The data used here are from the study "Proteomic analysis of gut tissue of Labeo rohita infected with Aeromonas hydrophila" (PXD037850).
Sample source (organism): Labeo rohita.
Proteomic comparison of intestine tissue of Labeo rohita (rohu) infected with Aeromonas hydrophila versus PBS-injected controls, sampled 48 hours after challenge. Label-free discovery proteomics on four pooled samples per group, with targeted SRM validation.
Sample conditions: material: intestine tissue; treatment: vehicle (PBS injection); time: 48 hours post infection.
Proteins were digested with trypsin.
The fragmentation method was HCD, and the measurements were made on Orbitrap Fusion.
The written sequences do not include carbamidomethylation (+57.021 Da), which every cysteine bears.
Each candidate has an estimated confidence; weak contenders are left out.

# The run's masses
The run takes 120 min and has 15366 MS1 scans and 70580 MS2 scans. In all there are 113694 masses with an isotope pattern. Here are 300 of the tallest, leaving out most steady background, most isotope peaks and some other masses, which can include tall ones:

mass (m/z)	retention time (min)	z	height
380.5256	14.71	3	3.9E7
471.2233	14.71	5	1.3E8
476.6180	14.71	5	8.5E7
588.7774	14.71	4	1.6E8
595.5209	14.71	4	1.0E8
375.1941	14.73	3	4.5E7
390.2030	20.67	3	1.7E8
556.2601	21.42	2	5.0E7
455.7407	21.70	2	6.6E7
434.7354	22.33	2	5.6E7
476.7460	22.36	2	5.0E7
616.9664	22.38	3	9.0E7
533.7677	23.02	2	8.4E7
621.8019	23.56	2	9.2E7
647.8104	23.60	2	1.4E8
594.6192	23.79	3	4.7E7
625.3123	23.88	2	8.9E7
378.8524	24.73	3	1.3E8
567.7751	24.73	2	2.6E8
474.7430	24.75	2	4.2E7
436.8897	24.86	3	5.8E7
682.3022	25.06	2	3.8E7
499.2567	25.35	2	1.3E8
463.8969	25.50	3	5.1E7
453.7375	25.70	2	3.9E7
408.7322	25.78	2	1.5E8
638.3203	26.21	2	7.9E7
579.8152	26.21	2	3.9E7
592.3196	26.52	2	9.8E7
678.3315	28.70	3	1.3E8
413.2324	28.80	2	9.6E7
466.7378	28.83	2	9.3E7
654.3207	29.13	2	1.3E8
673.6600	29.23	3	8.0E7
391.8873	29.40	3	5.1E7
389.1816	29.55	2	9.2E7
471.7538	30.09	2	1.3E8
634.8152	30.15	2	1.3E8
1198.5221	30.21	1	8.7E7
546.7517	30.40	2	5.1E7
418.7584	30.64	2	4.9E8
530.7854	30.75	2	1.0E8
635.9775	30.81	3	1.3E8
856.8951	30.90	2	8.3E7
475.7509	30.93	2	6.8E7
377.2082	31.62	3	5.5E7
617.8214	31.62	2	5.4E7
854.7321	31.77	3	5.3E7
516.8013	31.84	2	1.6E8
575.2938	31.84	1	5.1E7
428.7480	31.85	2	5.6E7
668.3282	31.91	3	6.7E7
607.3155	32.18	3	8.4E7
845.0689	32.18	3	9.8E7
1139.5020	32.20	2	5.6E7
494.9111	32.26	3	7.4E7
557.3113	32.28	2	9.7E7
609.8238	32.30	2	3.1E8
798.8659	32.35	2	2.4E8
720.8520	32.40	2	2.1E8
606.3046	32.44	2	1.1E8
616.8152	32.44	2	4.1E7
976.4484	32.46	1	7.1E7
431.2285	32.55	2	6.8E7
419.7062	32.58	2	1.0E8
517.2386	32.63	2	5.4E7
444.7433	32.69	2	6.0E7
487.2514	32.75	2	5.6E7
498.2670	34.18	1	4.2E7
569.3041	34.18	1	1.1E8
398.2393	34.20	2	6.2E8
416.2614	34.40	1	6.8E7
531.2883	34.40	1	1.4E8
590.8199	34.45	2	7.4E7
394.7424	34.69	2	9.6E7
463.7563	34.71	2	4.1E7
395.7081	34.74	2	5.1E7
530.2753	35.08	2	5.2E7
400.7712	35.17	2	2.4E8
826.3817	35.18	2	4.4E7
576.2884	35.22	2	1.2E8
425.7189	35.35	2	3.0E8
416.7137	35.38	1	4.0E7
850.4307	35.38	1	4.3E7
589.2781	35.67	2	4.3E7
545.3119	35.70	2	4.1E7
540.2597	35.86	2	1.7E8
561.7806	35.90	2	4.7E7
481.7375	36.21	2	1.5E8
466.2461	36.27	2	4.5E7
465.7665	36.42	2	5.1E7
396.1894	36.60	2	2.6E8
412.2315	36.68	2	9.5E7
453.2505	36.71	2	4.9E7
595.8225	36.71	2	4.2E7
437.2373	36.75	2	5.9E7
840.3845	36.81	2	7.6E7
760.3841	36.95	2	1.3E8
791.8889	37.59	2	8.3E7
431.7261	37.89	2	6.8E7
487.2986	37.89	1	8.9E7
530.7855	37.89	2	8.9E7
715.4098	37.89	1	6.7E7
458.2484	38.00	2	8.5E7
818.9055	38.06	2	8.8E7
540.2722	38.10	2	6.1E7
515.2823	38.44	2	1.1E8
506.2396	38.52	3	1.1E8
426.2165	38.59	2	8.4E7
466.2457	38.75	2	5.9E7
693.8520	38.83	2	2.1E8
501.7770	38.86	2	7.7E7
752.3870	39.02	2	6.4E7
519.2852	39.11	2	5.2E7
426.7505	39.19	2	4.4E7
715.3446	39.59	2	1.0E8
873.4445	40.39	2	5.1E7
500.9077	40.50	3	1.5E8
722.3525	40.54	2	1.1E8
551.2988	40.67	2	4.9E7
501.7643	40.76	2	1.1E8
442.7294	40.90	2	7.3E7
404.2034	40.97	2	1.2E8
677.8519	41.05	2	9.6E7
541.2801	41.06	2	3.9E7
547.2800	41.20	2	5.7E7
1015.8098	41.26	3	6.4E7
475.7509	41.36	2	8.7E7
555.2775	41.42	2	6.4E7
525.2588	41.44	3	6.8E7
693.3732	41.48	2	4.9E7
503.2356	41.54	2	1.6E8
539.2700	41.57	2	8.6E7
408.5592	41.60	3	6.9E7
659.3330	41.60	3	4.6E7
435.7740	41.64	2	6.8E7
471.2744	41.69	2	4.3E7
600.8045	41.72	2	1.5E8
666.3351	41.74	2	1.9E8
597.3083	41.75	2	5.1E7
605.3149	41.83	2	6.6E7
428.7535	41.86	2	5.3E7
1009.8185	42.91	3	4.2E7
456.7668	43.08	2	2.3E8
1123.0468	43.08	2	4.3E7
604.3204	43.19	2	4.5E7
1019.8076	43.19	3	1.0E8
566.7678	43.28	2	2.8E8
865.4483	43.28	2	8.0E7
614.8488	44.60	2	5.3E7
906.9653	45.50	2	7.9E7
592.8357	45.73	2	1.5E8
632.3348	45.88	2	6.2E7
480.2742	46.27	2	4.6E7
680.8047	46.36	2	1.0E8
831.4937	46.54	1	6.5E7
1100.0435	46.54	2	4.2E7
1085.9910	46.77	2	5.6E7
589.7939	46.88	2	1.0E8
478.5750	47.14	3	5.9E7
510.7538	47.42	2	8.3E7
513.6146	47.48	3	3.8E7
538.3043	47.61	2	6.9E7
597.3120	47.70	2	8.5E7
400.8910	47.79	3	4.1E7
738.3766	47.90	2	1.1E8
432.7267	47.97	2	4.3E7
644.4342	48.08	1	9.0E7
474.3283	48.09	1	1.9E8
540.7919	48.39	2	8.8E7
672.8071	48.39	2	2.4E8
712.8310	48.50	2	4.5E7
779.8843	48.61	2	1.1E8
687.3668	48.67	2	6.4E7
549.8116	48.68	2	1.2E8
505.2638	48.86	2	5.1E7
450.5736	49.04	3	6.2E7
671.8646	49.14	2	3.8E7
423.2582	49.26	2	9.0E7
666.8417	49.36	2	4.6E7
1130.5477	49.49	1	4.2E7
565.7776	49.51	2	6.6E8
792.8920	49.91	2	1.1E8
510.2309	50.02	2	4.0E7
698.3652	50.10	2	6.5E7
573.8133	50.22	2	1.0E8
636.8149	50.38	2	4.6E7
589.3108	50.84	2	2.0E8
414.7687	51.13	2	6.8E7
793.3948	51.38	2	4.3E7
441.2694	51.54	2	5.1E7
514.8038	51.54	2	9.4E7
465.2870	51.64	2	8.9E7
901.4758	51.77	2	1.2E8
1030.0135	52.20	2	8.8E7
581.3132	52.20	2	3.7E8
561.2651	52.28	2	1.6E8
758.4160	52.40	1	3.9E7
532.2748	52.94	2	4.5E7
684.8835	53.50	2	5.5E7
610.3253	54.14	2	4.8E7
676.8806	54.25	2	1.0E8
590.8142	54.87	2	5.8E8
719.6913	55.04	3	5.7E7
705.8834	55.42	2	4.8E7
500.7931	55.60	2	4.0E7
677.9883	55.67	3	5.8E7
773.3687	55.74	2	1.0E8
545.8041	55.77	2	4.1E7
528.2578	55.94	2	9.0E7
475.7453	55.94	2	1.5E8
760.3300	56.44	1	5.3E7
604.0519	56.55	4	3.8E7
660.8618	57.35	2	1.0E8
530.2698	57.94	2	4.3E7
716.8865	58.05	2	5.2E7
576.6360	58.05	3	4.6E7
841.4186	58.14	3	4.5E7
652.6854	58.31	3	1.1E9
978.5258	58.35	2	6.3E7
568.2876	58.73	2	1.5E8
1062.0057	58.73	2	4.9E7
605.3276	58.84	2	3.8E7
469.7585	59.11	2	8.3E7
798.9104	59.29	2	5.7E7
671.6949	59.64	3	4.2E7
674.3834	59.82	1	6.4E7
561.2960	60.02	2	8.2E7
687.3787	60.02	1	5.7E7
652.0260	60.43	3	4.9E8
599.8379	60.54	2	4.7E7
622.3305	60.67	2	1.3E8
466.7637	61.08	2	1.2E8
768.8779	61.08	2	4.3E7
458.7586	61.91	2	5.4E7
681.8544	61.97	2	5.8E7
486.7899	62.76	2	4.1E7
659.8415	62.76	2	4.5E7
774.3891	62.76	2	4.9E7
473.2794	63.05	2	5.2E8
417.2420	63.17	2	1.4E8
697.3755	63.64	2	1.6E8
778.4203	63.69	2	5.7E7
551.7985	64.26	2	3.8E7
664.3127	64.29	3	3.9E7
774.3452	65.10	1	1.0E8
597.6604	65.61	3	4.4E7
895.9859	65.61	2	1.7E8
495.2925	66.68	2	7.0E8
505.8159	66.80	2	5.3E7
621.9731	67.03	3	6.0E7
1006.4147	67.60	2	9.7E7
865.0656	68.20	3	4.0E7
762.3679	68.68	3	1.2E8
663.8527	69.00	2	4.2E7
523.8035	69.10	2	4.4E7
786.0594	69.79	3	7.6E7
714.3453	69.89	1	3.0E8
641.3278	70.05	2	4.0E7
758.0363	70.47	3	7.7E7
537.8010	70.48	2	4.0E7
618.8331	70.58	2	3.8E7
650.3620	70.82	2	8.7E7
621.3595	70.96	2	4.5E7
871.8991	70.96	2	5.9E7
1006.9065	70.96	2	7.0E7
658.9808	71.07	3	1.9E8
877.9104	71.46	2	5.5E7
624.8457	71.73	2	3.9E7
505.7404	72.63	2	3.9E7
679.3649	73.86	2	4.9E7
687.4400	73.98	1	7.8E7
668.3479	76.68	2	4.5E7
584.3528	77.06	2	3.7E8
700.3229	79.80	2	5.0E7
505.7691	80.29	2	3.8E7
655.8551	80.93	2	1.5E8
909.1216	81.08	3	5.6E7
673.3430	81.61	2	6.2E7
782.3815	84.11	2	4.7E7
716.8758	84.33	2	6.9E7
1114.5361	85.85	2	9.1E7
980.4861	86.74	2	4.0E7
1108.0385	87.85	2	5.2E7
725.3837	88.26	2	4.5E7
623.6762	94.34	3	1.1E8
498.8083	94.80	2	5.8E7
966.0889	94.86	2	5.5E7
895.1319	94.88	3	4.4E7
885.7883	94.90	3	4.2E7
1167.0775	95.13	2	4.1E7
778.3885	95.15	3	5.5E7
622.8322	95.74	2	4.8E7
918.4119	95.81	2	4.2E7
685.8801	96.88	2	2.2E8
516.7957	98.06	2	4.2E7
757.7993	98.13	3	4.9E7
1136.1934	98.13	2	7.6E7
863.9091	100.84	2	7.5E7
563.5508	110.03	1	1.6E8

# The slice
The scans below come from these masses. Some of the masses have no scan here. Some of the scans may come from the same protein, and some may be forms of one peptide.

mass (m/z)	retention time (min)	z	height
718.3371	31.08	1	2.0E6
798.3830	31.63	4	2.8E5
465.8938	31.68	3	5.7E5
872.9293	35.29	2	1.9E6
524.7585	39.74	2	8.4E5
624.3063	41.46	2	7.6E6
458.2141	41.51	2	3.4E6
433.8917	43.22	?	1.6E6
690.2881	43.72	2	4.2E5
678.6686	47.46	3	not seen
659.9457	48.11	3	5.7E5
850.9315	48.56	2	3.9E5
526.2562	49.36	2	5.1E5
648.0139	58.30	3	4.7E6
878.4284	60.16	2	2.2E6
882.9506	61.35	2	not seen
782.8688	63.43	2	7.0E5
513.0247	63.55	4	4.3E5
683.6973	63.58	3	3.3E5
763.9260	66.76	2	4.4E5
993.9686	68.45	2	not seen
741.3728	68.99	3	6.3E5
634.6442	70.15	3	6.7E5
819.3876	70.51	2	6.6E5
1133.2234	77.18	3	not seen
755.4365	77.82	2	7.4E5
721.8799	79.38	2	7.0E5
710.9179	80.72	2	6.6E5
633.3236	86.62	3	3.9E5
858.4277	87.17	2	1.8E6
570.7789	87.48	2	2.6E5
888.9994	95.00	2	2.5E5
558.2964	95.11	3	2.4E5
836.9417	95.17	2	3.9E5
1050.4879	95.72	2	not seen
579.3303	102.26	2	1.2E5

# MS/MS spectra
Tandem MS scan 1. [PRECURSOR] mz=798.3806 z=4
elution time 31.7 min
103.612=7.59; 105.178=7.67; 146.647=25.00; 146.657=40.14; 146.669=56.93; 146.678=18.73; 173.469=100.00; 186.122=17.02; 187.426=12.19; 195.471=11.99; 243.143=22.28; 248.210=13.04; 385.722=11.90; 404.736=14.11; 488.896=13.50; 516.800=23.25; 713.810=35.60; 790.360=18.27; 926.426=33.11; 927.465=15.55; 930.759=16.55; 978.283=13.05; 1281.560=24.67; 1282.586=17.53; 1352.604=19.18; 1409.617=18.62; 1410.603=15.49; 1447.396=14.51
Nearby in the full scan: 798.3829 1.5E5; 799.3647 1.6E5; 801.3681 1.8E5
Fragment annotation: no assignments
Proposed sequence: not identified

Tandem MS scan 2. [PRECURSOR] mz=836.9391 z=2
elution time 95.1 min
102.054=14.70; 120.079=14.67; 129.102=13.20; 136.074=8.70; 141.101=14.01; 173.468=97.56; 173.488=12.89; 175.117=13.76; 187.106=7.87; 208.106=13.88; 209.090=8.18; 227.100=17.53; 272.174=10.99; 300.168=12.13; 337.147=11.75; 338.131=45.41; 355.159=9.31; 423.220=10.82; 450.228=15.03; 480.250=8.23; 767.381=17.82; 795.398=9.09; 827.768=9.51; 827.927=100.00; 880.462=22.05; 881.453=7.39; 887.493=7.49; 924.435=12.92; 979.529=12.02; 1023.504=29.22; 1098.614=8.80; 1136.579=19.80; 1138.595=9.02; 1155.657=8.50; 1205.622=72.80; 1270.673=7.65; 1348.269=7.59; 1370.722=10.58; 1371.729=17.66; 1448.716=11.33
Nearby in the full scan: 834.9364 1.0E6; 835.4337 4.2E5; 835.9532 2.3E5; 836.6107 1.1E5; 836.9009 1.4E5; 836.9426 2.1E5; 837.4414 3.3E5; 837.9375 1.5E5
Fragment annotation:
| m/z | ion |
|---|---|
| 827.927 | precursor-H2O++ |
| 1205.622 | y10 |
| 338.131 | b3-NH3 |
| 880.462 | y7 |
| 767.381 | y6 |
| 227.100 | int. PE |
| 450.228 | b4-H2O |
| 102.054 | immonium E |
| 208.106 | b2-H2O |
| 175.117 | y1 |
| 979.529 | y8 |
| 337.147 | b3-H2O |
| 355.159 | b3 |
| 136.074 | immonium Y |
| 209.090 | b2-NH3 |
Proposed sequence: QPELPEVIAMLNYR
Confidence: probable
Protein: Catenin delta-1 (H4Q32_004985, A0ABQ8MZP7)

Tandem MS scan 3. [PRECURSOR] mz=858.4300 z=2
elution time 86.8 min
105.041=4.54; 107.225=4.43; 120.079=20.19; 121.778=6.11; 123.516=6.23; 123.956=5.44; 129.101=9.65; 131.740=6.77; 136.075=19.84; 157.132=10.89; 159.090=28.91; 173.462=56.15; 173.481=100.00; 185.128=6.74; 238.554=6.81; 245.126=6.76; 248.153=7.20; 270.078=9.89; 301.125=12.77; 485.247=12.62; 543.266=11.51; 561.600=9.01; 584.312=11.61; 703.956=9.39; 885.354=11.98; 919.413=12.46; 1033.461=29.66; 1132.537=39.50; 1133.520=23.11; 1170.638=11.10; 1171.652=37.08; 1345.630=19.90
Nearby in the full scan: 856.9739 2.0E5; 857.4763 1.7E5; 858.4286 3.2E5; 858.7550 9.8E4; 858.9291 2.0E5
Fragment annotation:
| m/z | ion |
|---|---|
| 1132.537 | y9 |
| 1033.461 | y8 |
| 159.090 | immonium W |
| 1345.630 | y11 |
| 485.247 | b4 |
| 919.413 | y7 |
| 584.312 | b5 |
| 157.132 | a2 |
| 185.128 | b2 |
Proposed sequence: AIWNVVNWENVSER
Confidence: probable
Protein: Superoxide dismutase (ROHU_027244, A0A498LKV8)

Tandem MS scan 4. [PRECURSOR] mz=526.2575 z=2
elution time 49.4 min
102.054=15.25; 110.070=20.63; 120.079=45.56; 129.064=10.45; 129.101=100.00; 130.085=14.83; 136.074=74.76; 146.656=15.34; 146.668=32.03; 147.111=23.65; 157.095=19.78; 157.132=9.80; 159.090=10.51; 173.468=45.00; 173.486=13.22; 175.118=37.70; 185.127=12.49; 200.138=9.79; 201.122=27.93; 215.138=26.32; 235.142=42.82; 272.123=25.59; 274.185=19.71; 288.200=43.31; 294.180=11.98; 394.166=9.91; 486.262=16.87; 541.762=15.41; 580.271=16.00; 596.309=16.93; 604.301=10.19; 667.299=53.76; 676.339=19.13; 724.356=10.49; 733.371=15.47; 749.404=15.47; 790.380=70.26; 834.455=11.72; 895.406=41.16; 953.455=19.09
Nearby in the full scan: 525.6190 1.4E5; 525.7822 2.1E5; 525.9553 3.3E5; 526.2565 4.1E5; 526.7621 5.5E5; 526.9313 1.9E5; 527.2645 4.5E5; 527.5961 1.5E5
Fragment annotation:
| m/z | ion |
|---|---|
| 129.101 | a2 |
| 667.299 | y6 |
| 120.079 | immonium F |
| 895.406 | y8 |
| 272.123 | b3 |
| 147.111 | y1 |
| 157.095 | b2 |
| 580.271 | y5 |
| 130.085 | y1-NH3 |
| 294.180 | y2 |
Proposed sequence: GVDLSGNDFK
Confidence: probable
Protein: DNA topoisomerase (H4Q32_009904, A0ABQ8MTR2)

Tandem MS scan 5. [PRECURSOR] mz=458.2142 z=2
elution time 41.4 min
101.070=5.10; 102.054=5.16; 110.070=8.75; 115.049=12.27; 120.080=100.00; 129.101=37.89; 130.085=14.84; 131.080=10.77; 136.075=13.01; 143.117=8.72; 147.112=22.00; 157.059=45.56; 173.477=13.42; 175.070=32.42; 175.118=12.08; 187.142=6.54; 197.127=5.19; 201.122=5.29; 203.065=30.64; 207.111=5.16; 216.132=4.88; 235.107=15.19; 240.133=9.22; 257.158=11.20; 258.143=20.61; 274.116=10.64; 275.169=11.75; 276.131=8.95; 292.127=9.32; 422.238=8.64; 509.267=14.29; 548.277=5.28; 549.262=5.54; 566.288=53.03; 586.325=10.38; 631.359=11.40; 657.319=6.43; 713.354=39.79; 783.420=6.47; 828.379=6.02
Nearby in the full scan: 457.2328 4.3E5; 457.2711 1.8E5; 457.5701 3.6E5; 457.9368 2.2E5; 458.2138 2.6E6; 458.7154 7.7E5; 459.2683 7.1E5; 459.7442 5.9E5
Fragment annotation:
| m/z | ion |
|---|---|
| 120.080 | immonium F |
| 566.288 | y5 |
| 713.354 | y6 |
| 129.101 | y1-H2O |
| 175.070 | a2 |
| 203.065 | b2 |
| 147.112 | y1 |
| 258.143 | y2-NH3 |
| 235.107 | int. SF |
| 130.085 | y1-NH3 |
| 509.267 | y4 |
| 275.169 | y2 |
| 257.158 | y2-H2O |
| 274.116 | int. FGS-H2O |
| 292.127 | int. FGS |
| 276.131 | int. FQ |
| 422.238 | y3 |
| 828.379 | y7 |
| 549.262 | y5-NH3 |
| 548.277 | y5-H2O |
| 207.111 | int. SF-CO |
| 101.070 | immonium Q |
Proposed sequence: SDFGSFQK
Confidence: confident
Protein: Superoxide dismutase (ROHU_027244, A0A498LKV8)

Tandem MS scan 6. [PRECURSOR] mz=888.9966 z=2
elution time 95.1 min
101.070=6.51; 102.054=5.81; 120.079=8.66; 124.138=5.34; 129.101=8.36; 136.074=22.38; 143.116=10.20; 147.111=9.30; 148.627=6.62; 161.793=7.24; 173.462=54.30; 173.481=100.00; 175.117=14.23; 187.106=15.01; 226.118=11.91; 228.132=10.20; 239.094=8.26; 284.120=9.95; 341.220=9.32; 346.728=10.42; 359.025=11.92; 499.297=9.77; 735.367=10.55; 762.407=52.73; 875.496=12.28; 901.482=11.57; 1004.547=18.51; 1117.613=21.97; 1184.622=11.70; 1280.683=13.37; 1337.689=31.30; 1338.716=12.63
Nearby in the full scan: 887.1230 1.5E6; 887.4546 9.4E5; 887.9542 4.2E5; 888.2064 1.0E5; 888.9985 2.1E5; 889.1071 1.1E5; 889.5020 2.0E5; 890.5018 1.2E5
Fragment annotation:
| m/z | ion |
|---|---|
| 762.407 | y6 |
| 1337.689 | y11 |
| 136.074 | immonium Y |
| 1117.613 | y9 |
| 1004.547 | y8 |
| 1280.683 | y10 |
| 875.496 | y7 |
| 228.132 | int. GLG |
| 147.111 | y1 |
| 129.101 | a2 |
| 101.070 | immonium Q |
| 102.054 | immonium E |
Proposed sequence: VGLGLGYLELPQINYK
Confidence: probable
Protein: DNA topoisomerase (H4Q32_009904, A0ABQ8MTR2)

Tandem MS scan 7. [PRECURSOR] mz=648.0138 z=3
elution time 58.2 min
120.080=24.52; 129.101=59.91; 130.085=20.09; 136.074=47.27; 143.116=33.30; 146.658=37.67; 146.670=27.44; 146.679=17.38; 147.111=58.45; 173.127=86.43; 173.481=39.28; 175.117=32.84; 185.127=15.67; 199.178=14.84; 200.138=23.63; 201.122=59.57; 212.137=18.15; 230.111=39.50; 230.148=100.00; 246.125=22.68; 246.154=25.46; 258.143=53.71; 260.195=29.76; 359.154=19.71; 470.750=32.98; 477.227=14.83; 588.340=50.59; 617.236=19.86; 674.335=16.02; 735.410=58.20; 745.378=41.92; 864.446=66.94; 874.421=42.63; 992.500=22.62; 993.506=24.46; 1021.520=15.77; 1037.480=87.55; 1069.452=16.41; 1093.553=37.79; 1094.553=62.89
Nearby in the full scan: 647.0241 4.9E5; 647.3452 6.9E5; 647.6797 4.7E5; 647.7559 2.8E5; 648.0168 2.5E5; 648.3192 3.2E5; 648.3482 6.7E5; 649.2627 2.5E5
Fragment annotation: no assignments
Proposed sequence: unknown

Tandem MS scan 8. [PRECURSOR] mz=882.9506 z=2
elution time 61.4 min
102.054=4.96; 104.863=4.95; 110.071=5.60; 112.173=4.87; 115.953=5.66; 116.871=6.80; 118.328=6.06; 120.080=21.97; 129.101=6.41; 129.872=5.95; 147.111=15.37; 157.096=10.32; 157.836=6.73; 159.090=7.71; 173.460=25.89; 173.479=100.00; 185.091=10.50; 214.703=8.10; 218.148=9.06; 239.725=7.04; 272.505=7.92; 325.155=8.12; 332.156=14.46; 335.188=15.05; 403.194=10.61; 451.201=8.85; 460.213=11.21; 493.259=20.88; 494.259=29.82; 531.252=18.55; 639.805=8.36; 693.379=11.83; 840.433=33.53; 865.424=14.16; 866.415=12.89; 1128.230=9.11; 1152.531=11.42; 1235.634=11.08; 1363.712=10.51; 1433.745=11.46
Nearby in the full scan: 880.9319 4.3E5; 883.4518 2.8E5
Fragment annotation:
| m/z | ion |
|---|---|
| 494.259 | y4 |
| 120.080 | immonium F |
| 531.252 | b5 |
| 147.111 | y1 |
| 332.156 | b3 |
| 1433.745 | y14 |
| 403.194 | b4 |
| 185.091 | b2 |
| 157.096 | a2 |
| 129.101 | y1-H2O |
Proposed sequence: SPFAQSVQNAGLAPSYK
Confidence: probable
Protein: High molecular weight glutenin subunit PW212-like protein (ROHU_035967, A0A498NS12)

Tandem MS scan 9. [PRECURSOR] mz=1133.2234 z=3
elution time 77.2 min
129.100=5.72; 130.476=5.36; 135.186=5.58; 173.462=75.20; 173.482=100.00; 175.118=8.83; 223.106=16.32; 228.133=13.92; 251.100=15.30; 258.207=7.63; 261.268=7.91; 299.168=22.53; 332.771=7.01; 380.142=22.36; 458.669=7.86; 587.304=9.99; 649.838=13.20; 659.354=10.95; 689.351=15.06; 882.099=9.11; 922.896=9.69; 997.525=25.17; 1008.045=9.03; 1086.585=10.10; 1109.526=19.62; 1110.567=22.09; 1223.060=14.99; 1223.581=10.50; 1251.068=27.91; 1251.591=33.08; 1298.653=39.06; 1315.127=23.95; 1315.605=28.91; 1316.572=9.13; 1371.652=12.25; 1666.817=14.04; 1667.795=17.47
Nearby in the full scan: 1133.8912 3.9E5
Fragment annotation:
| m/z | ion |
|---|---|
| 1251.068 | y24++ |
| 997.525 | y9 |
| 1315.127 | y26++ |
| 299.168 | b3 |
| 1109.526 | y21++ |
| 228.133 | b2 |
| 1371.652 | y27++ |
| 587.304 | y5 |
| 175.118 | y1 |
Proposed sequence: VQALNELGAGPEPDAEIGHSGEDIPLEAPSEVR selected as M+1
Confidence: probable
Protein: Neural cell adhesion molecule L1 (H4Q32_024888, A0ABQ8KZH8)

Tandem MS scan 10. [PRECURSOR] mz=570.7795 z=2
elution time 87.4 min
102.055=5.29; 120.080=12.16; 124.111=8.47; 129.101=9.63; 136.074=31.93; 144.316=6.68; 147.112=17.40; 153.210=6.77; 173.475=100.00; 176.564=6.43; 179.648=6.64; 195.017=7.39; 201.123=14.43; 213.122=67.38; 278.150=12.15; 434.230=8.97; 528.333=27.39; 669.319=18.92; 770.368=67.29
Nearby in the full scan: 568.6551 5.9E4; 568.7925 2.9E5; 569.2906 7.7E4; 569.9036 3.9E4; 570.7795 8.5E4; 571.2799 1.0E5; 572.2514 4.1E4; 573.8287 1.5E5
Fragment annotation: no assignments
Proposed sequence: unidentified

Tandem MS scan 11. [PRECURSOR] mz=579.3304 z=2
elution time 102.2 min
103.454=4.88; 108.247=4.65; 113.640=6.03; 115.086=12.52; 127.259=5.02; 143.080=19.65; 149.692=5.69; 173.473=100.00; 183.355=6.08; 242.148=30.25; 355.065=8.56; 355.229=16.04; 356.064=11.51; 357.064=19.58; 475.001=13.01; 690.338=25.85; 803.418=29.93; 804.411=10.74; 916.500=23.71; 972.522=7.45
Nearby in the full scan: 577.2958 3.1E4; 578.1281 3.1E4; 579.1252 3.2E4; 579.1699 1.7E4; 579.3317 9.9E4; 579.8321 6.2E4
Fragment annotation:
| m/z | ion |
|---|---|
| 242.148 | b2 |
| 803.418 | y7 |
| 690.338 | y6 |
| 916.500 | y8 |
| 143.080 | b1 |
| 355.229 | b3 |
| 115.086 | a1 |
Proposed sequence: [+43.0058]-VVLLEDLASR
Confidence: possible
Protein: DDRGK domain-containing protein 1 (H4Q32_003457, A0ABQ8MR81), if the peptide is right

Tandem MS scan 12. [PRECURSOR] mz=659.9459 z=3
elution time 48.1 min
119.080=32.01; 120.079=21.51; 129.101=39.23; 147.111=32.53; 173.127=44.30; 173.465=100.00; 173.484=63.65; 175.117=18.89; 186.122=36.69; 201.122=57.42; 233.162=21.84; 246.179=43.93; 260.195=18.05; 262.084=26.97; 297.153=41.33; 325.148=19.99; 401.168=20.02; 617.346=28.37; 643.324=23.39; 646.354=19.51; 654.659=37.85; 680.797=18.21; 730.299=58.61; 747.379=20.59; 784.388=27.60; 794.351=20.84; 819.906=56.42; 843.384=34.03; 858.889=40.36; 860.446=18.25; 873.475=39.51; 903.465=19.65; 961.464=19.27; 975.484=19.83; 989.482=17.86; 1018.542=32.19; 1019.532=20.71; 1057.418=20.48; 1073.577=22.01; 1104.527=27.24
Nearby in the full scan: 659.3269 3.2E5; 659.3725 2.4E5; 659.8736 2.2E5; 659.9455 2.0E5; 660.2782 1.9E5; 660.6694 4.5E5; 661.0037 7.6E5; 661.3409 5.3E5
Fragment annotation:
| m/z | ion |
|---|---|
| 730.299 | y6 |
| 843.384 | y7 |
| 262.084 | b2 |
| 794.351 | y13++ |
| 175.117 | y1 |
Proposed sequence: TCEDINECLLGSHNCR
Confidence: probable
Protein: Fibulin-1 (H4Q32_018791, A0ABQ8LD55)

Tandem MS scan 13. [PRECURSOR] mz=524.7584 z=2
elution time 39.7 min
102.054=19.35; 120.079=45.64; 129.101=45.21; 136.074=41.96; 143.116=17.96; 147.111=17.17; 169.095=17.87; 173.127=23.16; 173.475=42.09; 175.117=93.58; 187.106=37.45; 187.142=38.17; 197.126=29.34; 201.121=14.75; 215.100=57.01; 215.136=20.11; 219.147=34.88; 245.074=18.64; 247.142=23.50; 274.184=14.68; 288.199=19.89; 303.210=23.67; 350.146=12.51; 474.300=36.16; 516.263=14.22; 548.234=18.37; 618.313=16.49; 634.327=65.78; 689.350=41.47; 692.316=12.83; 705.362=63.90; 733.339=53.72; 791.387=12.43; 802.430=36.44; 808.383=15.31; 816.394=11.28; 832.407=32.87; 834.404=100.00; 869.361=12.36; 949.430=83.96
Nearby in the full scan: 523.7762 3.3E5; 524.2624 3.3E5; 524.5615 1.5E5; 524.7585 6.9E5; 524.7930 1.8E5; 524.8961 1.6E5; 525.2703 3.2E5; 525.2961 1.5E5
Fragment annotation:
| m/z | ion |
|---|---|
| 834.404 | y7 |
| 175.117 | y1 |
| 949.430 | y8 |
| 634.327 | y5 |
| 705.362 | y6 |
| 215.100 | b2 |
| 187.106 | a2 |
| 474.300 | y4 |
| 173.127 | int. SL-CO |
| 102.054 | immonium E |
| 245.074 | int. DE |
| 201.121 | int. SL |
| 274.184 | y2 |
| 816.394 | y7-H2O |
Proposed sequence: VDEACSLVR
Confidence: confident
Protein: Interferon-induced 44-like protein (ROHU_025922, A0A498MJG2)

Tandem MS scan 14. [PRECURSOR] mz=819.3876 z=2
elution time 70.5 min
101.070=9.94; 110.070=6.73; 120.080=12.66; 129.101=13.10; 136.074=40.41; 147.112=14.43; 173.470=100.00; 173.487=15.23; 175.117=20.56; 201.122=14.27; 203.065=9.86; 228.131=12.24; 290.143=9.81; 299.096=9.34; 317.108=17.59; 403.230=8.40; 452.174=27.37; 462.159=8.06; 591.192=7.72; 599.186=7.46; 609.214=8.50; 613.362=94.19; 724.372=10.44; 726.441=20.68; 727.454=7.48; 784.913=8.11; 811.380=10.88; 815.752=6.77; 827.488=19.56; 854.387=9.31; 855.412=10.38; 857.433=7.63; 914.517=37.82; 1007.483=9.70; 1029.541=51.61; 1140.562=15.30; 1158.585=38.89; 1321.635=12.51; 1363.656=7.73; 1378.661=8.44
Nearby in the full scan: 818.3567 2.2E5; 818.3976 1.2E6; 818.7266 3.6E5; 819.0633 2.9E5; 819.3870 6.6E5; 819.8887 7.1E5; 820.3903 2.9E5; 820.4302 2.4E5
Fragment annotation:
| m/z | ion |
|---|---|
| 613.362 | y5 |
| 1029.541 | y9 |
| 136.074 | immonium Y |
| 1158.585 | y10 |
| 914.517 | y8 |
| 726.441 | y6 |
| 175.117 | y1 |
| 827.488 | y7 |
| 317.108 | b4 |
| 1140.562 | y10-H2O |
| 1321.635 | y11 |
| 203.065 | b2 |
| 290.143 | y2 |
| 299.096 | b4-H2O |
| 609.214 | b6 |
| 1378.661 | y12 |
| 403.230 | y3 |
| 462.159 | b5-H2O |
| 591.192 | b6-H2O |
Proposed sequence: SN[+0.9840]GGYEDSTLPLIDR
Confidence: confident
Protein: Catenin delta-1 (H4Q32_004985, A0ABQ8MZP7)

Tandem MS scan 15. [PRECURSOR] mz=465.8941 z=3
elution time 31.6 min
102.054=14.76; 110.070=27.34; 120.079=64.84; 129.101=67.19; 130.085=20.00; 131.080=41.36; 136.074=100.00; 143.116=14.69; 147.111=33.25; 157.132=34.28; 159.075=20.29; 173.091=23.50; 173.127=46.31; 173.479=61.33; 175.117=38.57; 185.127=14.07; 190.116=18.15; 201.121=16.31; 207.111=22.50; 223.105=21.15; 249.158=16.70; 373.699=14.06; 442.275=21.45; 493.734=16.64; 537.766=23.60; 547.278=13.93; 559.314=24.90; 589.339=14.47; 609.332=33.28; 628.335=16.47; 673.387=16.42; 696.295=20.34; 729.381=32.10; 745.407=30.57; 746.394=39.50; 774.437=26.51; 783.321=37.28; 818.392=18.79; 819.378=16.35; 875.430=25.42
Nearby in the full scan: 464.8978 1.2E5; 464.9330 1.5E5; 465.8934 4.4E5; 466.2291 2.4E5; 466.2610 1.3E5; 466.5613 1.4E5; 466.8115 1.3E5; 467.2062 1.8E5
Fragment annotation:
| m/z | ion |
|---|---|
| 136.074 | immonium Y |
| 131.080 | a2 |
| 746.394 | y6 |
| 175.117 | y1 |
| 609.332 | y5 |
| 110.070 | immonium H |
| 875.430 | y7 |
| 537.766 | y9++ |
| 159.075 | b2 |
| 493.734 | y8-NH3++ |
| 102.054 | immonium E |
| 373.699 | y6++ |
Proposed sequence: ASYAQEHSAIYR
Confidence: confident
Protein: Laminin subunit alpha-2 (ROHU_012453, A0A498LL75)

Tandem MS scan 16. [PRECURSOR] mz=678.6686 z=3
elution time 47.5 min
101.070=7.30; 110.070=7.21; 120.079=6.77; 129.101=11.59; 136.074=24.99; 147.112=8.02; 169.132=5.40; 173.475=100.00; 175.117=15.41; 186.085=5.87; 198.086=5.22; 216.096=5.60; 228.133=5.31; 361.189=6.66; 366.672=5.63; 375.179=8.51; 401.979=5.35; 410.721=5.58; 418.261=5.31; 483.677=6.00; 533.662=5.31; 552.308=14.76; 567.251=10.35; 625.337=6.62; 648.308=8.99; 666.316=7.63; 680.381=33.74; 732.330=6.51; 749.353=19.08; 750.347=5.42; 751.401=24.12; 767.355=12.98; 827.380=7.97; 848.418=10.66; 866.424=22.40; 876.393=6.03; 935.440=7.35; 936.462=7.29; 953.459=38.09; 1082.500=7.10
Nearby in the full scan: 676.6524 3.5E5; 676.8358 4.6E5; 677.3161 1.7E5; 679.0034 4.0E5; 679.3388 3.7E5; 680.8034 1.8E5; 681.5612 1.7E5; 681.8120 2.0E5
Fragment annotation:
| m/z | ion |
|---|---|
| 953.459 | b9 |
| 680.381 | y5 |
| 136.074 | immonium Y |
| 751.401 | y6 |
| 866.424 | b8 |
| 749.353 | b7-H2O |
| 175.117 | y1 |
| 552.308 | y4 |
| 767.355 | b7 |
| 848.418 | b8-H2O |
| 567.251 | b5 |
| 648.308 | b6-H2O |
| 375.179 | b7-H2O++ |
| 666.316 | b6 |
| 935.440 | b9-H2O |
| 101.070 | immonium Q |
| 110.070 | immonium H |
| 216.096 | int. SQ |
| 750.347 | b7-NH3 |
| 228.133 | int. QV |
| 198.086 | int. SQ-H2O |
Proposed sequence: ETAHQVTVSQSDAQTYLR
Confidence: confident
Protein: Laminin subunit alpha-2 (ROHU_012453, A0A498LL75)

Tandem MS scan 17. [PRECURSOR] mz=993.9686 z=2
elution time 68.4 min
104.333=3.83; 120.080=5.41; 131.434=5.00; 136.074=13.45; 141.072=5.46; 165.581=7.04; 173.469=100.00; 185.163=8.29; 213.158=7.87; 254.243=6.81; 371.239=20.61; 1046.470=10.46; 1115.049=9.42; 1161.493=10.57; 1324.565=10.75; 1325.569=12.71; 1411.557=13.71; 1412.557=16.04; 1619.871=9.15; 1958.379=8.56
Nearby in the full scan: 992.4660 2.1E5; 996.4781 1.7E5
Fragment annotation:
| m/z | ion |
|---|---|
| 371.239 | y3 |
| 136.074 | immonium Y |
| 1325.569 | y11 M+1 |
| 1324.565 | y11 |
| 1161.493 | y10 |
| 1046.470 | y9 |
| 185.163 | a2 |
| 213.158 | b2 |
Proposed sequence: LVYSLSYDTESQDDPVR
Confidence: probable
Protein: Laminin subunit alpha-2 (ROHU_012453, A0A498LL75)

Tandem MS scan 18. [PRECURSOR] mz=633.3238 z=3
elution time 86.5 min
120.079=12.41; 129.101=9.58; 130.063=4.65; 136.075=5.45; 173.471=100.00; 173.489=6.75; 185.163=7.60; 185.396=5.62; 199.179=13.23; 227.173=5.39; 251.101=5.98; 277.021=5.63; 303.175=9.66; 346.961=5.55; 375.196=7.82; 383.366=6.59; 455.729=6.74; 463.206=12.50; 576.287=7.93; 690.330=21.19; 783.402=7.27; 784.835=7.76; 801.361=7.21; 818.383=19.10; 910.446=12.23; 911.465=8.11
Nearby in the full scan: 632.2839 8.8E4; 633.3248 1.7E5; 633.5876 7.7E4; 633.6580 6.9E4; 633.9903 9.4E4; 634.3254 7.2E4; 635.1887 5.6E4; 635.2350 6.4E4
Fragment annotation:
| m/z | ion |
|---|---|
| 690.330 | y6 |
| 818.383 | y7 |
| 463.206 | y4 |
| 910.446 | b10 |
| 303.175 | y3 |
| 576.287 | y5 |
| 801.361 | y7-NH3 |
Proposed sequence: NPSVLEAAAGAVQNLCAGR
Confidence: probable
Protein: Catenin delta-1 (H4Q32_004985, A0ABQ8MZP7)

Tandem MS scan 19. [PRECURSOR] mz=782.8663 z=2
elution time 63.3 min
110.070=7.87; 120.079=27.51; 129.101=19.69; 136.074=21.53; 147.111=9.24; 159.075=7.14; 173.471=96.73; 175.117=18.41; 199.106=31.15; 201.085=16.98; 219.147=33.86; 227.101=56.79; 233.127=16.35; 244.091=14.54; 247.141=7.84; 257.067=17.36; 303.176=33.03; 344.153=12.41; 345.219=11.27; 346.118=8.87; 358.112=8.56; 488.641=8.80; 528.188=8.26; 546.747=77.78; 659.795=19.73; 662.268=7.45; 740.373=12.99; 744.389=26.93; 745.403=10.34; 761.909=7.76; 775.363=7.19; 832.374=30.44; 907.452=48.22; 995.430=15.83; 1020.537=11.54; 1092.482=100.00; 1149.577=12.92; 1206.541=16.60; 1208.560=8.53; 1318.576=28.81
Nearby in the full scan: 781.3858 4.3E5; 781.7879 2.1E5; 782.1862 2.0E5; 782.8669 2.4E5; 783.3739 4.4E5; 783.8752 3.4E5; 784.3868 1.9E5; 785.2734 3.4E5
Fragment annotation:
| m/z | ion |
|---|---|
| 1092.482 | y9 |
| 546.747 | y9++ |
| 227.101 | int. PE |
| 219.147 | a2 |
| 303.176 | y2 |
| 199.106 | int. PE-CO |
| 832.374 | y7 |
| 1318.576 | y11 |
| 120.079 | immonium F |
| 136.074 | immonium Y |
| 659.795 | y11++ |
| 175.117 | y1 |
| 995.430 | y8 |
| 244.091 | int. DQ |
| 247.141 | b2 |
| 662.268 | y5 |
| 775.363 | y6 |
Proposed sequence: FVPEPYGLEDDQR
Confidence: confident
Protein: Catenin delta-1 (H4Q32_004985, A0ABQ8MZP7)

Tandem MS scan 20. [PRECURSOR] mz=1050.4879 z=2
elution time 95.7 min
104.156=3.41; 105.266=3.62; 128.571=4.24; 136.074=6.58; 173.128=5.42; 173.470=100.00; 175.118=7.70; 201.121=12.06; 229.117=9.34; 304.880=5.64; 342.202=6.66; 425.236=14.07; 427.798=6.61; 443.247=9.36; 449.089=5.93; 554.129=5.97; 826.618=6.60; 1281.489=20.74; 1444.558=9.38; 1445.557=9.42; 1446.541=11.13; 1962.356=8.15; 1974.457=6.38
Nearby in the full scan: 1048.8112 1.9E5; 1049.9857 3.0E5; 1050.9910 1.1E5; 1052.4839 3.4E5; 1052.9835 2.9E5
Fragment annotation:
| m/z | ion |
|---|---|
| 1281.489 | y11 |
| 425.236 | b4-H2O |
| 201.121 | a2 |
| 1445.557 | y12 M+1 |
| 1444.558 | y12 |
| 443.247 | b4 |
| 229.117 | b2 |
| 175.118 | y1 |
| 342.202 | b3 |
| 136.074 | immonium Y |
Proposed sequence: DLITVLYGDQEGQDDFDR selected as M+1
Confidence: probable
Protein: Nitric oxide synthase-interacting protein (ROHU_015427, A0A498NQ36)

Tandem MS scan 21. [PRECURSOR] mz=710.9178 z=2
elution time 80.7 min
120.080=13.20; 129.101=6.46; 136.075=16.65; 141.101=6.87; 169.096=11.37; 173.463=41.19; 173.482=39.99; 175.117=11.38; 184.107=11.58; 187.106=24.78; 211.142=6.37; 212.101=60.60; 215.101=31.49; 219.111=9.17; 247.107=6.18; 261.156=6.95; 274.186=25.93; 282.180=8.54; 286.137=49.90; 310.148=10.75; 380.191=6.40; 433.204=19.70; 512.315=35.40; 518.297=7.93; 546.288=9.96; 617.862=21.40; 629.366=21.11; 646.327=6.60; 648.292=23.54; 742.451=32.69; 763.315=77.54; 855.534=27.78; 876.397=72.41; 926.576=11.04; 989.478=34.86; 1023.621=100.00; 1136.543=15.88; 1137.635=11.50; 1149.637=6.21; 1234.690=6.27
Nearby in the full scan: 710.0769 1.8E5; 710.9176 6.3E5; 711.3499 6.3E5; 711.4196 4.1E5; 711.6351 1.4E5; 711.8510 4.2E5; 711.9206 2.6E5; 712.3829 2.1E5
Fragment annotation:
| m/z | ion |
|---|---|
| 1023.621 | y9 |
| 512.315 | y9++ |
| 742.451 | y6 |
| 855.534 | y7 |
| 187.106 | b2 |
| 617.862 | y11++ |
| 629.366 | y5 |
| 175.117 | y1 |
| 169.096 | b2-H2O |
| 926.576 | y8 |
| 282.180 | int. PAL |
| 380.191 | b4-H2O |
Proposed sequence: VSPNPALLNLLNR
Confidence: confident
Protein: Synaptopodin-2 (H4Q32_000934, A0ABQ8MH06)
Likely interfering peptide: DVAFLIDGSDDVR (2+, m/z 711.35): b2 215.101, y2 274.186, b3 286.137, b4 433.204, b5 546.288, y6 648.292, y7 763.315, y8 876.397, y9 989.478, y10 1136.543

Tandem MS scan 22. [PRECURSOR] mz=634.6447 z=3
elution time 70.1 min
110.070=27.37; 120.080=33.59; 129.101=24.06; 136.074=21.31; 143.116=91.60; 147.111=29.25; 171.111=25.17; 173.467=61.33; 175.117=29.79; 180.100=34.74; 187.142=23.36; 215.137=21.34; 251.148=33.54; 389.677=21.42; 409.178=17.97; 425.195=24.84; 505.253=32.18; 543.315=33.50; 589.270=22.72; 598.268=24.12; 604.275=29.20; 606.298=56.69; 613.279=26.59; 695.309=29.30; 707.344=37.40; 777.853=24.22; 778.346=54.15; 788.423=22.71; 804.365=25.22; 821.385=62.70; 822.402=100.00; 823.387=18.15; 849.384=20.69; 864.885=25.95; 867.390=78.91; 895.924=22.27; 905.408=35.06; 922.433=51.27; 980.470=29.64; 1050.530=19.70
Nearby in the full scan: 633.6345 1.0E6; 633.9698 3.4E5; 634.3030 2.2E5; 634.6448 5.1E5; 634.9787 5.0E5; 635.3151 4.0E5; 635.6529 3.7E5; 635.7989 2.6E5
Fragment annotation:
| m/z | ion |
|---|---|
| 867.390 | b7 |
| 821.385 | y7 |
| 606.298 | y5 |
| 778.346 | b6-H2O |
| 922.433 | y8 |
| 707.344 | y6 |
| 905.408 | y8-NH3 |
| 251.148 | b2 |
| 505.253 | y4 |
| 175.117 | y1 |
| 980.470 | b8 |
| 695.309 | b5 |
| 110.070 | immonium H |
| 804.365 | y7-NH3 |
| 425.195 | b7-H2O++ |
| 187.142 | int. LT-CO |
| 589.270 | y5-NH3 |
| 389.677 | b6-H2O++ |
| 215.137 | int. LT |
| 849.384 | b7-H2O |
Proposed sequence: HLEWETALTNTTGCLR
Confidence: confident
Protein: Catenin delta-1 (H4Q32_004985, A0ABQ8MZP7)

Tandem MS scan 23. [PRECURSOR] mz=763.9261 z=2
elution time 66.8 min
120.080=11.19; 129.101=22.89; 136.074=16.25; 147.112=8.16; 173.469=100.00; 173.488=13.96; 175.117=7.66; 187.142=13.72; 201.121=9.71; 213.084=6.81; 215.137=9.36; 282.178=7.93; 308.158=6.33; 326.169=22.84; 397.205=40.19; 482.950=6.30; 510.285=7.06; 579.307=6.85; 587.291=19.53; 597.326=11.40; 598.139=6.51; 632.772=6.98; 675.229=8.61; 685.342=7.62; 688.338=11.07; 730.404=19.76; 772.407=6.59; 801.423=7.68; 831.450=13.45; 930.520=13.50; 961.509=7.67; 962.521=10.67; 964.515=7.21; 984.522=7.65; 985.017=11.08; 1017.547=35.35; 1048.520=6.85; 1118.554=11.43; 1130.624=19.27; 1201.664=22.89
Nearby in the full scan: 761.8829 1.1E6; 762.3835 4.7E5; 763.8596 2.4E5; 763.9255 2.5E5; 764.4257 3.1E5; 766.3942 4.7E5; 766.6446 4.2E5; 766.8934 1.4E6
Fragment annotation:
| m/z | ion |
|---|---|
| 397.205 | b4 |
| 1017.547 | y10 |
| 129.101 | y1-H2O |
| 1201.664 | y12 |
| 326.169 | b3 |
| 730.404 | y7 |
| 1130.624 | y11 |
| 930.520 | y9 |
| 831.450 | y8 |
| 597.326 | b6 |
| 147.112 | y1 |
| 282.178 | int. PIA |
| 510.285 | b5 |
| 579.307 | b6-H2O |
| 213.084 | b2 |
| 308.158 | b3-H2O |
Proposed sequence: DPIAISVTPSNSVVK
Confidence: confident
Protein: Neural cell adhesion molecule L1 (H4Q32_024888, A0ABQ8KZH8)
Likely interfering peptide: M[+15.9949]FGGPGYLTPPMSR (2+, m/z 763.86): y1 175.117, y5 587.291, y6 688.338, y7 801.423, y10 1118.554

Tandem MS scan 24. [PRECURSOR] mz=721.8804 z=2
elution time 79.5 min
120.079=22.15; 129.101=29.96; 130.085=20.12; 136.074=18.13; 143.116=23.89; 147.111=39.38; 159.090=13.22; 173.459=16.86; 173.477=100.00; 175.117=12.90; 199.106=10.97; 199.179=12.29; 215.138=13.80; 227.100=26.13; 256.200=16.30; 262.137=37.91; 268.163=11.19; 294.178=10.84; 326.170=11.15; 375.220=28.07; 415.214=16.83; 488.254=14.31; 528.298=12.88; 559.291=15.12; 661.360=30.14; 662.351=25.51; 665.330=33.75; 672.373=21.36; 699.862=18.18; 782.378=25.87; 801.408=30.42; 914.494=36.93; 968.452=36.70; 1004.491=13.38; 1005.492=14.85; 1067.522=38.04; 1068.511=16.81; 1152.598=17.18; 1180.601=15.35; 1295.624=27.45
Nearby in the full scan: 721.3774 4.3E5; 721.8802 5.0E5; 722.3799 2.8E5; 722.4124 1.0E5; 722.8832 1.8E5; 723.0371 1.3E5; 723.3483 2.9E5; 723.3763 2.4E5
Fragment annotation:
| m/z | ion |
|---|---|
| 147.111 | y1 |
| 665.330 | y12++ |
| 661.360 | y6 |
| 129.101 | y1-H2O |
| 782.378 | b7 |
| 120.079 | immonium F |
| 130.085 | y1-NH3 |
| 1005.492 | y9 M+1 |
| 1004.491 | y9 |
| 326.170 | int. PEV |
| 294.178 | y2 |
Proposed sequence: IPEVDLDPNGVFK
Confidence: probable
Protein: Glutamine synthetase (ROHU_016203, A0A498NKC1)

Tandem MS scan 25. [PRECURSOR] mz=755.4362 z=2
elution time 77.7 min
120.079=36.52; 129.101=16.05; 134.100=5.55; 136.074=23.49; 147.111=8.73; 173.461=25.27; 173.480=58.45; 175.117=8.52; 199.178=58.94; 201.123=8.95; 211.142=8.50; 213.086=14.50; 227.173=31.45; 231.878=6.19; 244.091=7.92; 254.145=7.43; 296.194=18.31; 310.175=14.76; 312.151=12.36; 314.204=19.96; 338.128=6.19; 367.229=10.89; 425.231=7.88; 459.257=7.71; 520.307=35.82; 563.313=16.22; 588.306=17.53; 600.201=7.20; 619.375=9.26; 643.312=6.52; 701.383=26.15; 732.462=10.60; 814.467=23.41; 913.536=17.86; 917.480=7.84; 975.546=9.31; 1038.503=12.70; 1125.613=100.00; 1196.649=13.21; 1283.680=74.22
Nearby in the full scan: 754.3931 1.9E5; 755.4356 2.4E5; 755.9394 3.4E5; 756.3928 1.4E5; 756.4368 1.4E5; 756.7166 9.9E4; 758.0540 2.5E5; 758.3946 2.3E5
Fragment annotation:
| m/z | ion |
|---|---|
| 1125.613 | y11 |
| 1283.680 | y13 |
| 199.178 | a2 |
| 227.173 | b2 |
| 701.383 | y7 |
| 814.467 | y8 |
| 314.204 | b3 |
| 296.194 | b3-H2O |
| 913.536 | y9 |
| 588.306 | y6 |
| 563.313 | y11++ |
| 213.086 | int. PD |
| 1196.649 | y12 |
| 312.151 | int. PDV |
| 367.229 | b4-H2O |
| 201.123 | int. IS |
| 175.117 | y1 |
| 244.091 | int. EGG |
| 425.231 | int. PDVI |
Proposed sequence: IISAPDVIIEGGGLR
Confidence: confident
Protein: Laminin subunit alpha-2 (ROHU_012453, A0A498LL75)

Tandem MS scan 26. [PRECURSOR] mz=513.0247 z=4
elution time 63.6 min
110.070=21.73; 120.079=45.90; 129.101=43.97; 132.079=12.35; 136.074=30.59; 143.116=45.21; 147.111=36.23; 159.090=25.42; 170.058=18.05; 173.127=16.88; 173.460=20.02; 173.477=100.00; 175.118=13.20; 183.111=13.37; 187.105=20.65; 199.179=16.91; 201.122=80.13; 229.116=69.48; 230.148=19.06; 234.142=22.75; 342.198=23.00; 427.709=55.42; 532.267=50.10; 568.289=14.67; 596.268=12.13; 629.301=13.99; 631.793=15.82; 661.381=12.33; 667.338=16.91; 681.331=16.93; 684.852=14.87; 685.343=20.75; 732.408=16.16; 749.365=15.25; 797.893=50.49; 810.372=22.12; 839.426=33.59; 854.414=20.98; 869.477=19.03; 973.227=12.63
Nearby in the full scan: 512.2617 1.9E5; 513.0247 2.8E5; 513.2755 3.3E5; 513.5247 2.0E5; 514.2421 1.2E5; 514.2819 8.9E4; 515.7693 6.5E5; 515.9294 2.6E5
Fragment annotation:
| m/z | ion |
|---|---|
| 201.122 | a2 |
| 229.116 | b2 |
| 797.893 | y15++ |
| 532.267 | y15+++ |
| 120.079 | immonium F |
| 129.101 | y1-H2O |
| 147.111 | y1 |
| 342.198 | b3 |
| 234.142 | y2 |
| 110.070 | immonium H |
| 187.105 | int. VS |
| 869.477 | y9 |
| 732.408 | y8 |
| 749.365 | y14++ |
| 684.852 | y13++ |
| 661.381 | y7 |
Proposed sequence: IDLLPESFQHHASGLAVSK
Confidence: confident
Protein: Laminin subunit alpha-2 (ROHU_012453, A0A498LL75)

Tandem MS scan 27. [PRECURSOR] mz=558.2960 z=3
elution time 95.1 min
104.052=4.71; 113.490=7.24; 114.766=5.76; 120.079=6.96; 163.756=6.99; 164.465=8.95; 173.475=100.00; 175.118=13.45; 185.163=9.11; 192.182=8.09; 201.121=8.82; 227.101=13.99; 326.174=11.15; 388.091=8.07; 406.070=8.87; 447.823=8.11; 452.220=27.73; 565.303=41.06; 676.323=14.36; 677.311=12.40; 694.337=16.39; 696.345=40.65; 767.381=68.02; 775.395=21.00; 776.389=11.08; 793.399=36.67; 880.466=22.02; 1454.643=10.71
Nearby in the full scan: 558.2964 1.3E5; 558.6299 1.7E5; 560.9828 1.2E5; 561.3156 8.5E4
Same neutral mass as scan 2, in a different charge state and at about the same time. The peaks in common include that scan's y1, y6 and y7.
Fragment annotation:
| m/z | ion |
|---|---|
| 767.381 | y6 |
| 696.345 | y5 |
| 793.399 | b7 |
| 452.220 | y3 |
| 880.466 | y7 |
| 775.395 | b7-H2O |
| 694.337 | b6 |
| 676.323 | b6-H2O |
| 227.101 | int. PE |
| 175.118 | y1 |
| 677.311 | b6-NH3 |
| 104.052 | immonium M |
Proposed sequence: QPELPEVIAMLNYR
Confidence: confident
Protein: Catenin delta-1 (H4Q32_004985, A0ABQ8MZP7)

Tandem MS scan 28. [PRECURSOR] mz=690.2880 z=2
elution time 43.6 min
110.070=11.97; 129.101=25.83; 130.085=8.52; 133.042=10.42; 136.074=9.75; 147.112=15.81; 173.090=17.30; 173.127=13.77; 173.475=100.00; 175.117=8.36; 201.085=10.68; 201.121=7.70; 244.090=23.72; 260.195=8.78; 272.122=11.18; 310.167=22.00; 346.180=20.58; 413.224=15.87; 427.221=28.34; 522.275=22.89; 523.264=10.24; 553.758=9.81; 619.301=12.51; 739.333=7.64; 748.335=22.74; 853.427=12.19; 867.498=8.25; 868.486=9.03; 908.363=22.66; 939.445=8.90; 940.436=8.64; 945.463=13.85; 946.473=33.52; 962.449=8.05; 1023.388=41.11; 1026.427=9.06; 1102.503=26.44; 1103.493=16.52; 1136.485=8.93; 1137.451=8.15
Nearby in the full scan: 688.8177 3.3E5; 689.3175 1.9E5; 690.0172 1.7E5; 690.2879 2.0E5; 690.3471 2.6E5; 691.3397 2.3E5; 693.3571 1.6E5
Fragment annotation:
| m/z | ion |
|---|---|
| 1023.388 | y9 |
| 244.090 | b3 |
| 748.335 | y7 |
| 908.363 | y8 |
| 346.180 | y4 |
| 133.042 | immonium C(cam) |
| 175.117 | y1 |
Proposed sequence: GGELDCECLGGGR
Confidence: confident
Protein: Glutamine synthetase (ROHU_016203, A0A498NKC1)

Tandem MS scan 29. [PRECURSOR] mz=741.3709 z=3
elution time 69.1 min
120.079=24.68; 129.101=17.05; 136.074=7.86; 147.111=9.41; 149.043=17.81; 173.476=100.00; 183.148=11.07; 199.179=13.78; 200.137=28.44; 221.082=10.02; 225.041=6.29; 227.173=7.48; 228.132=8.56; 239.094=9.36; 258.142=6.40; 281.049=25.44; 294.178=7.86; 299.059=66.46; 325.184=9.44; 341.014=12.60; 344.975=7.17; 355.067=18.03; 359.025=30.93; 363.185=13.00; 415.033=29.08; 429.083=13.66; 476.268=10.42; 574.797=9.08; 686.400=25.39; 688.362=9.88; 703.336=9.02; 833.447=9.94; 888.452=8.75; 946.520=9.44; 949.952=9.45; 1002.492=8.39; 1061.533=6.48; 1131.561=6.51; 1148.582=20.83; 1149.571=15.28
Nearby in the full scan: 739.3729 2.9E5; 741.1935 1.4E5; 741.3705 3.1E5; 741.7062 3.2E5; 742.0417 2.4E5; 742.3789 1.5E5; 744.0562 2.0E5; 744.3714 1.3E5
Fragment annotation:
| m/z | ion |
|---|---|
| 686.400 | y6 |
| 120.079 | immonium F |
| 129.101 | y1-H2O |
| 1149.571 | y10 |
| 363.185 | y3 |
| 476.268 | y4 |
| 325.184 | b3 |
| 147.111 | y1 |
| 888.452 | y8 |
| 1002.492 | y9 |
| 1131.561 | y10-H2O |
| 258.142 | y2-H2O |
Proposed sequence: NPLTFKDEQFNSDPILSEK
Confidence: probable
Protein: Interferon-induced 44-like protein (ROHU_025922, A0A498MJG2)

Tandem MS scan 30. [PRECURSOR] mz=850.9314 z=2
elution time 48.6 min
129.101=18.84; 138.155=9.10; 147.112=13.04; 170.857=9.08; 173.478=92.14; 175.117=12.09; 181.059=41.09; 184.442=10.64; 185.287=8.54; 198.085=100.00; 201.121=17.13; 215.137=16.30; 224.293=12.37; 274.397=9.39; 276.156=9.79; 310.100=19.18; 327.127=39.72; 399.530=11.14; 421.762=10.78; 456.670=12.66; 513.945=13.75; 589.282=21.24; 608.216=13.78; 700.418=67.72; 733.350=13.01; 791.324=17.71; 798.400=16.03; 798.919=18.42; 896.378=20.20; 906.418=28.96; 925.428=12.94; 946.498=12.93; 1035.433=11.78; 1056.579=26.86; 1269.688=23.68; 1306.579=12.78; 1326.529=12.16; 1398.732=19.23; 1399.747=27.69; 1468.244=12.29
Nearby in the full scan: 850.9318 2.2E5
Fragment annotation: no assignments
Proposed sequence: no reliable match

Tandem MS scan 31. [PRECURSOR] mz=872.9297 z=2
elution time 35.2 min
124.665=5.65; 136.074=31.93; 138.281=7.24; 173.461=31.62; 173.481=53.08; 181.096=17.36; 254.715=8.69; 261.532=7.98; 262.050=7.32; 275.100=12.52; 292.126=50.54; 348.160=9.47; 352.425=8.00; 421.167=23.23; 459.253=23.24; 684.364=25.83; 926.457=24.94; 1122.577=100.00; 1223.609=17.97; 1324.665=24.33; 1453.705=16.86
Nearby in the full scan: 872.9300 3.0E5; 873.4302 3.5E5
Fragment annotation:
| m/z | ion |
|---|---|
| 1122.577 | y11 |
| 292.126 | b2 |
| 136.074 | immonium Y |
| 684.364 | y7 |
| 926.457 | y9 |
| 1324.665 | y13 |
| 459.253 | y4 |
| 421.167 | b3 |
| 1223.609 | y12 |
| 1453.705 | y14 |
| 275.100 | b2-NH3 |
Proposed sequence: YQETTPVNQGPAPSQK
Confidence: probable
Protein: Catenin delta-1 (H4Q32_004985, A0ABQ8MZP7)

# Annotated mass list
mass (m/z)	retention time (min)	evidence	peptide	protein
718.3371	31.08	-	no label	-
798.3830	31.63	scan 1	no label	-
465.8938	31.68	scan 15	ASYAQEHSAIYR	Laminin subunit alpha-2 (A0A498LL75)
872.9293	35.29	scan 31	YQETTPVNQGPAPSQK	Catenin delta-1 (A0ABQ8MZP7)
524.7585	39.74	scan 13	VDEACSLVR	Interferon-induced 44-like protein (A0A498MJG2)
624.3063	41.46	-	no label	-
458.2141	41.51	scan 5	SDFGSFQK	Superoxide dismutase (A0A498LKV8)
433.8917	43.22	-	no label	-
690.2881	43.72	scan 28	GGELDCECLGGGR	Glutamine synthetase (A0A498NKC1)
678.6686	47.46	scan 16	ETAHQVTVSQSDAQTYLR	Laminin subunit alpha-2 (A0A498LL75)
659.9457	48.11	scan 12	TCEDINECLLGSHNCR	Fibulin-1 (A0ABQ8LD55)
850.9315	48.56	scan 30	no label	-
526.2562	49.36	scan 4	GVDLSGNDFK	DNA topoisomerase (A0ABQ8MTR2)
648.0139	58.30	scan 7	no label	-
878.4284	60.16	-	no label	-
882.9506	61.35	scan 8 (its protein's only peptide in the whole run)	SPFAQSVQNAGLAPSYK	High molecular weight glutenin subunit PW212-like protein (A0A498NS12) (rests on one peptide)
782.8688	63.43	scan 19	FVPEPYGLEDDQR	Catenin delta-1 (A0ABQ8MZP7)
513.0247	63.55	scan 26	IDLLPESFQHHASGLAVSK	Laminin subunit alpha-2 (A0A498LL75)
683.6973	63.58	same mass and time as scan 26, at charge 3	IDLLPESFQHHASGLAVSK	Laminin subunit alpha-2 (A0A498LL75)
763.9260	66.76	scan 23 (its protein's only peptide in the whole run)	DPIAISVTPSNSVVK	Neural cell adhesion molecule L1 (A0ABQ8KZH8) (rests on one peptide)
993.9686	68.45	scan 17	LVYSLSYDTESQDDPVR	Laminin subunit alpha-2 (A0A498LL75)
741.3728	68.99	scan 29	NPLTFKDEQFNSDPILSEK	Interferon-induced 44-like protein (A0A498MJG2)
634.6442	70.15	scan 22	HLEWETALTNTTGCLR	Catenin delta-1 (A0ABQ8MZP7)
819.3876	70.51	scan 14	SN[+0.9840]GGYEDSTLPLIDR	Catenin delta-1 (A0ABQ8MZP7)
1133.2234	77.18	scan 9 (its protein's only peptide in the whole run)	VQALNELGAGPEPDAEIGHSGEDIPLEAPSEVR selected as M+1	Neural cell adhesion molecule L1 (A0ABQ8KZH8) (rests on one peptide)
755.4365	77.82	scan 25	IISAPDVIIEGGGLR	Laminin subunit alpha-2 (A0A498LL75)
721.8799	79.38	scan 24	IPEVDLDPNGVFK	Glutamine synthetase (A0A498NKC1)
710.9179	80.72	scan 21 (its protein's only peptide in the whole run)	VSPNPALLNLLNR	Synaptopodin-2 (A0ABQ8MH06) (rests on one peptide)
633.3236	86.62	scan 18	NPSVLEAAAGAVQNLCAGR	Catenin delta-1 (A0ABQ8MZP7)
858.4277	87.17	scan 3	AIWNVVNWENVSER	Superoxide dismutase (A0A498LKV8)
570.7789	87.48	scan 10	no label	-
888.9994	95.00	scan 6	VGLGLGYLELPQINYK	DNA topoisomerase (A0ABQ8MTR2)
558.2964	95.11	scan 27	QPELPEVIAMLNYR	Catenin delta-1 (A0ABQ8MZP7)
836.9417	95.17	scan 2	QPELPEVIAMLNYR	Catenin delta-1 (A0ABQ8MZP7)
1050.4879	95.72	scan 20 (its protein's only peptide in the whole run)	DLITVLYGDQEGQDDFDR selected as M+1	Nitric oxide synthase-interacting protein (A0A498NQ36) (rests on one peptide)
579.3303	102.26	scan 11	[+43.0058]-VVLLEDLASR (only a guess)	DDRGK domain-containing protein 1 (A0ABQ8MR81), if the peptide is right

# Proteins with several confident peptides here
- Scans 2, 14, 18, 19, 22, 27 and 31: 6 peptides of Catenin delta-1 (H4Q32_004985, A0ABQ8MZP7). These scans cover residues 244-256, 342-355, 500-515, 580-595, 650-668 and 835-849 of its 933 residues.
- Scans 3 and 5: 2 peptides of Superoxide dismutase (ROHU_027244, A0A498LKV8). These scans cover residues 125-132 and 205-218 of its 224 residues.
- Scans 4 and 6: 2 peptides of DNA topoisomerase (H4Q32_009904, A0ABQ8MTR2). These scans cover residues 1006-1015 and 1724-1739 of its 2253 residues.
- Scans 9 and 23: 2 peptides of Neural cell adhesion molecule L1 (H4Q32_024888, A0ABQ8KZH8). These scans cover residues 175-189 and 700-732 of its 1165 residues.
- Scans 13 and 29: 2 peptides of Interferon-induced 44-like protein (ROHU_025922, A0A498MJG2). These scans cover residues 28-46 and 91-99 of its 227 residues.
- Scans 15, 16, 17, 25 and 26: 5 peptides of Laminin subunit alpha-2 (ROHU_012453, A0A498LL75). These scans cover residues 466-483, 506-537, 557-575 and 592-603 of its 706 residues.
- Scans 24 and 28: 2 peptides of Glutamine synthetase (ROHU_016203, A0A498NKC1). These scans cover residues 9-21 and 121-133 of its 1627 residues.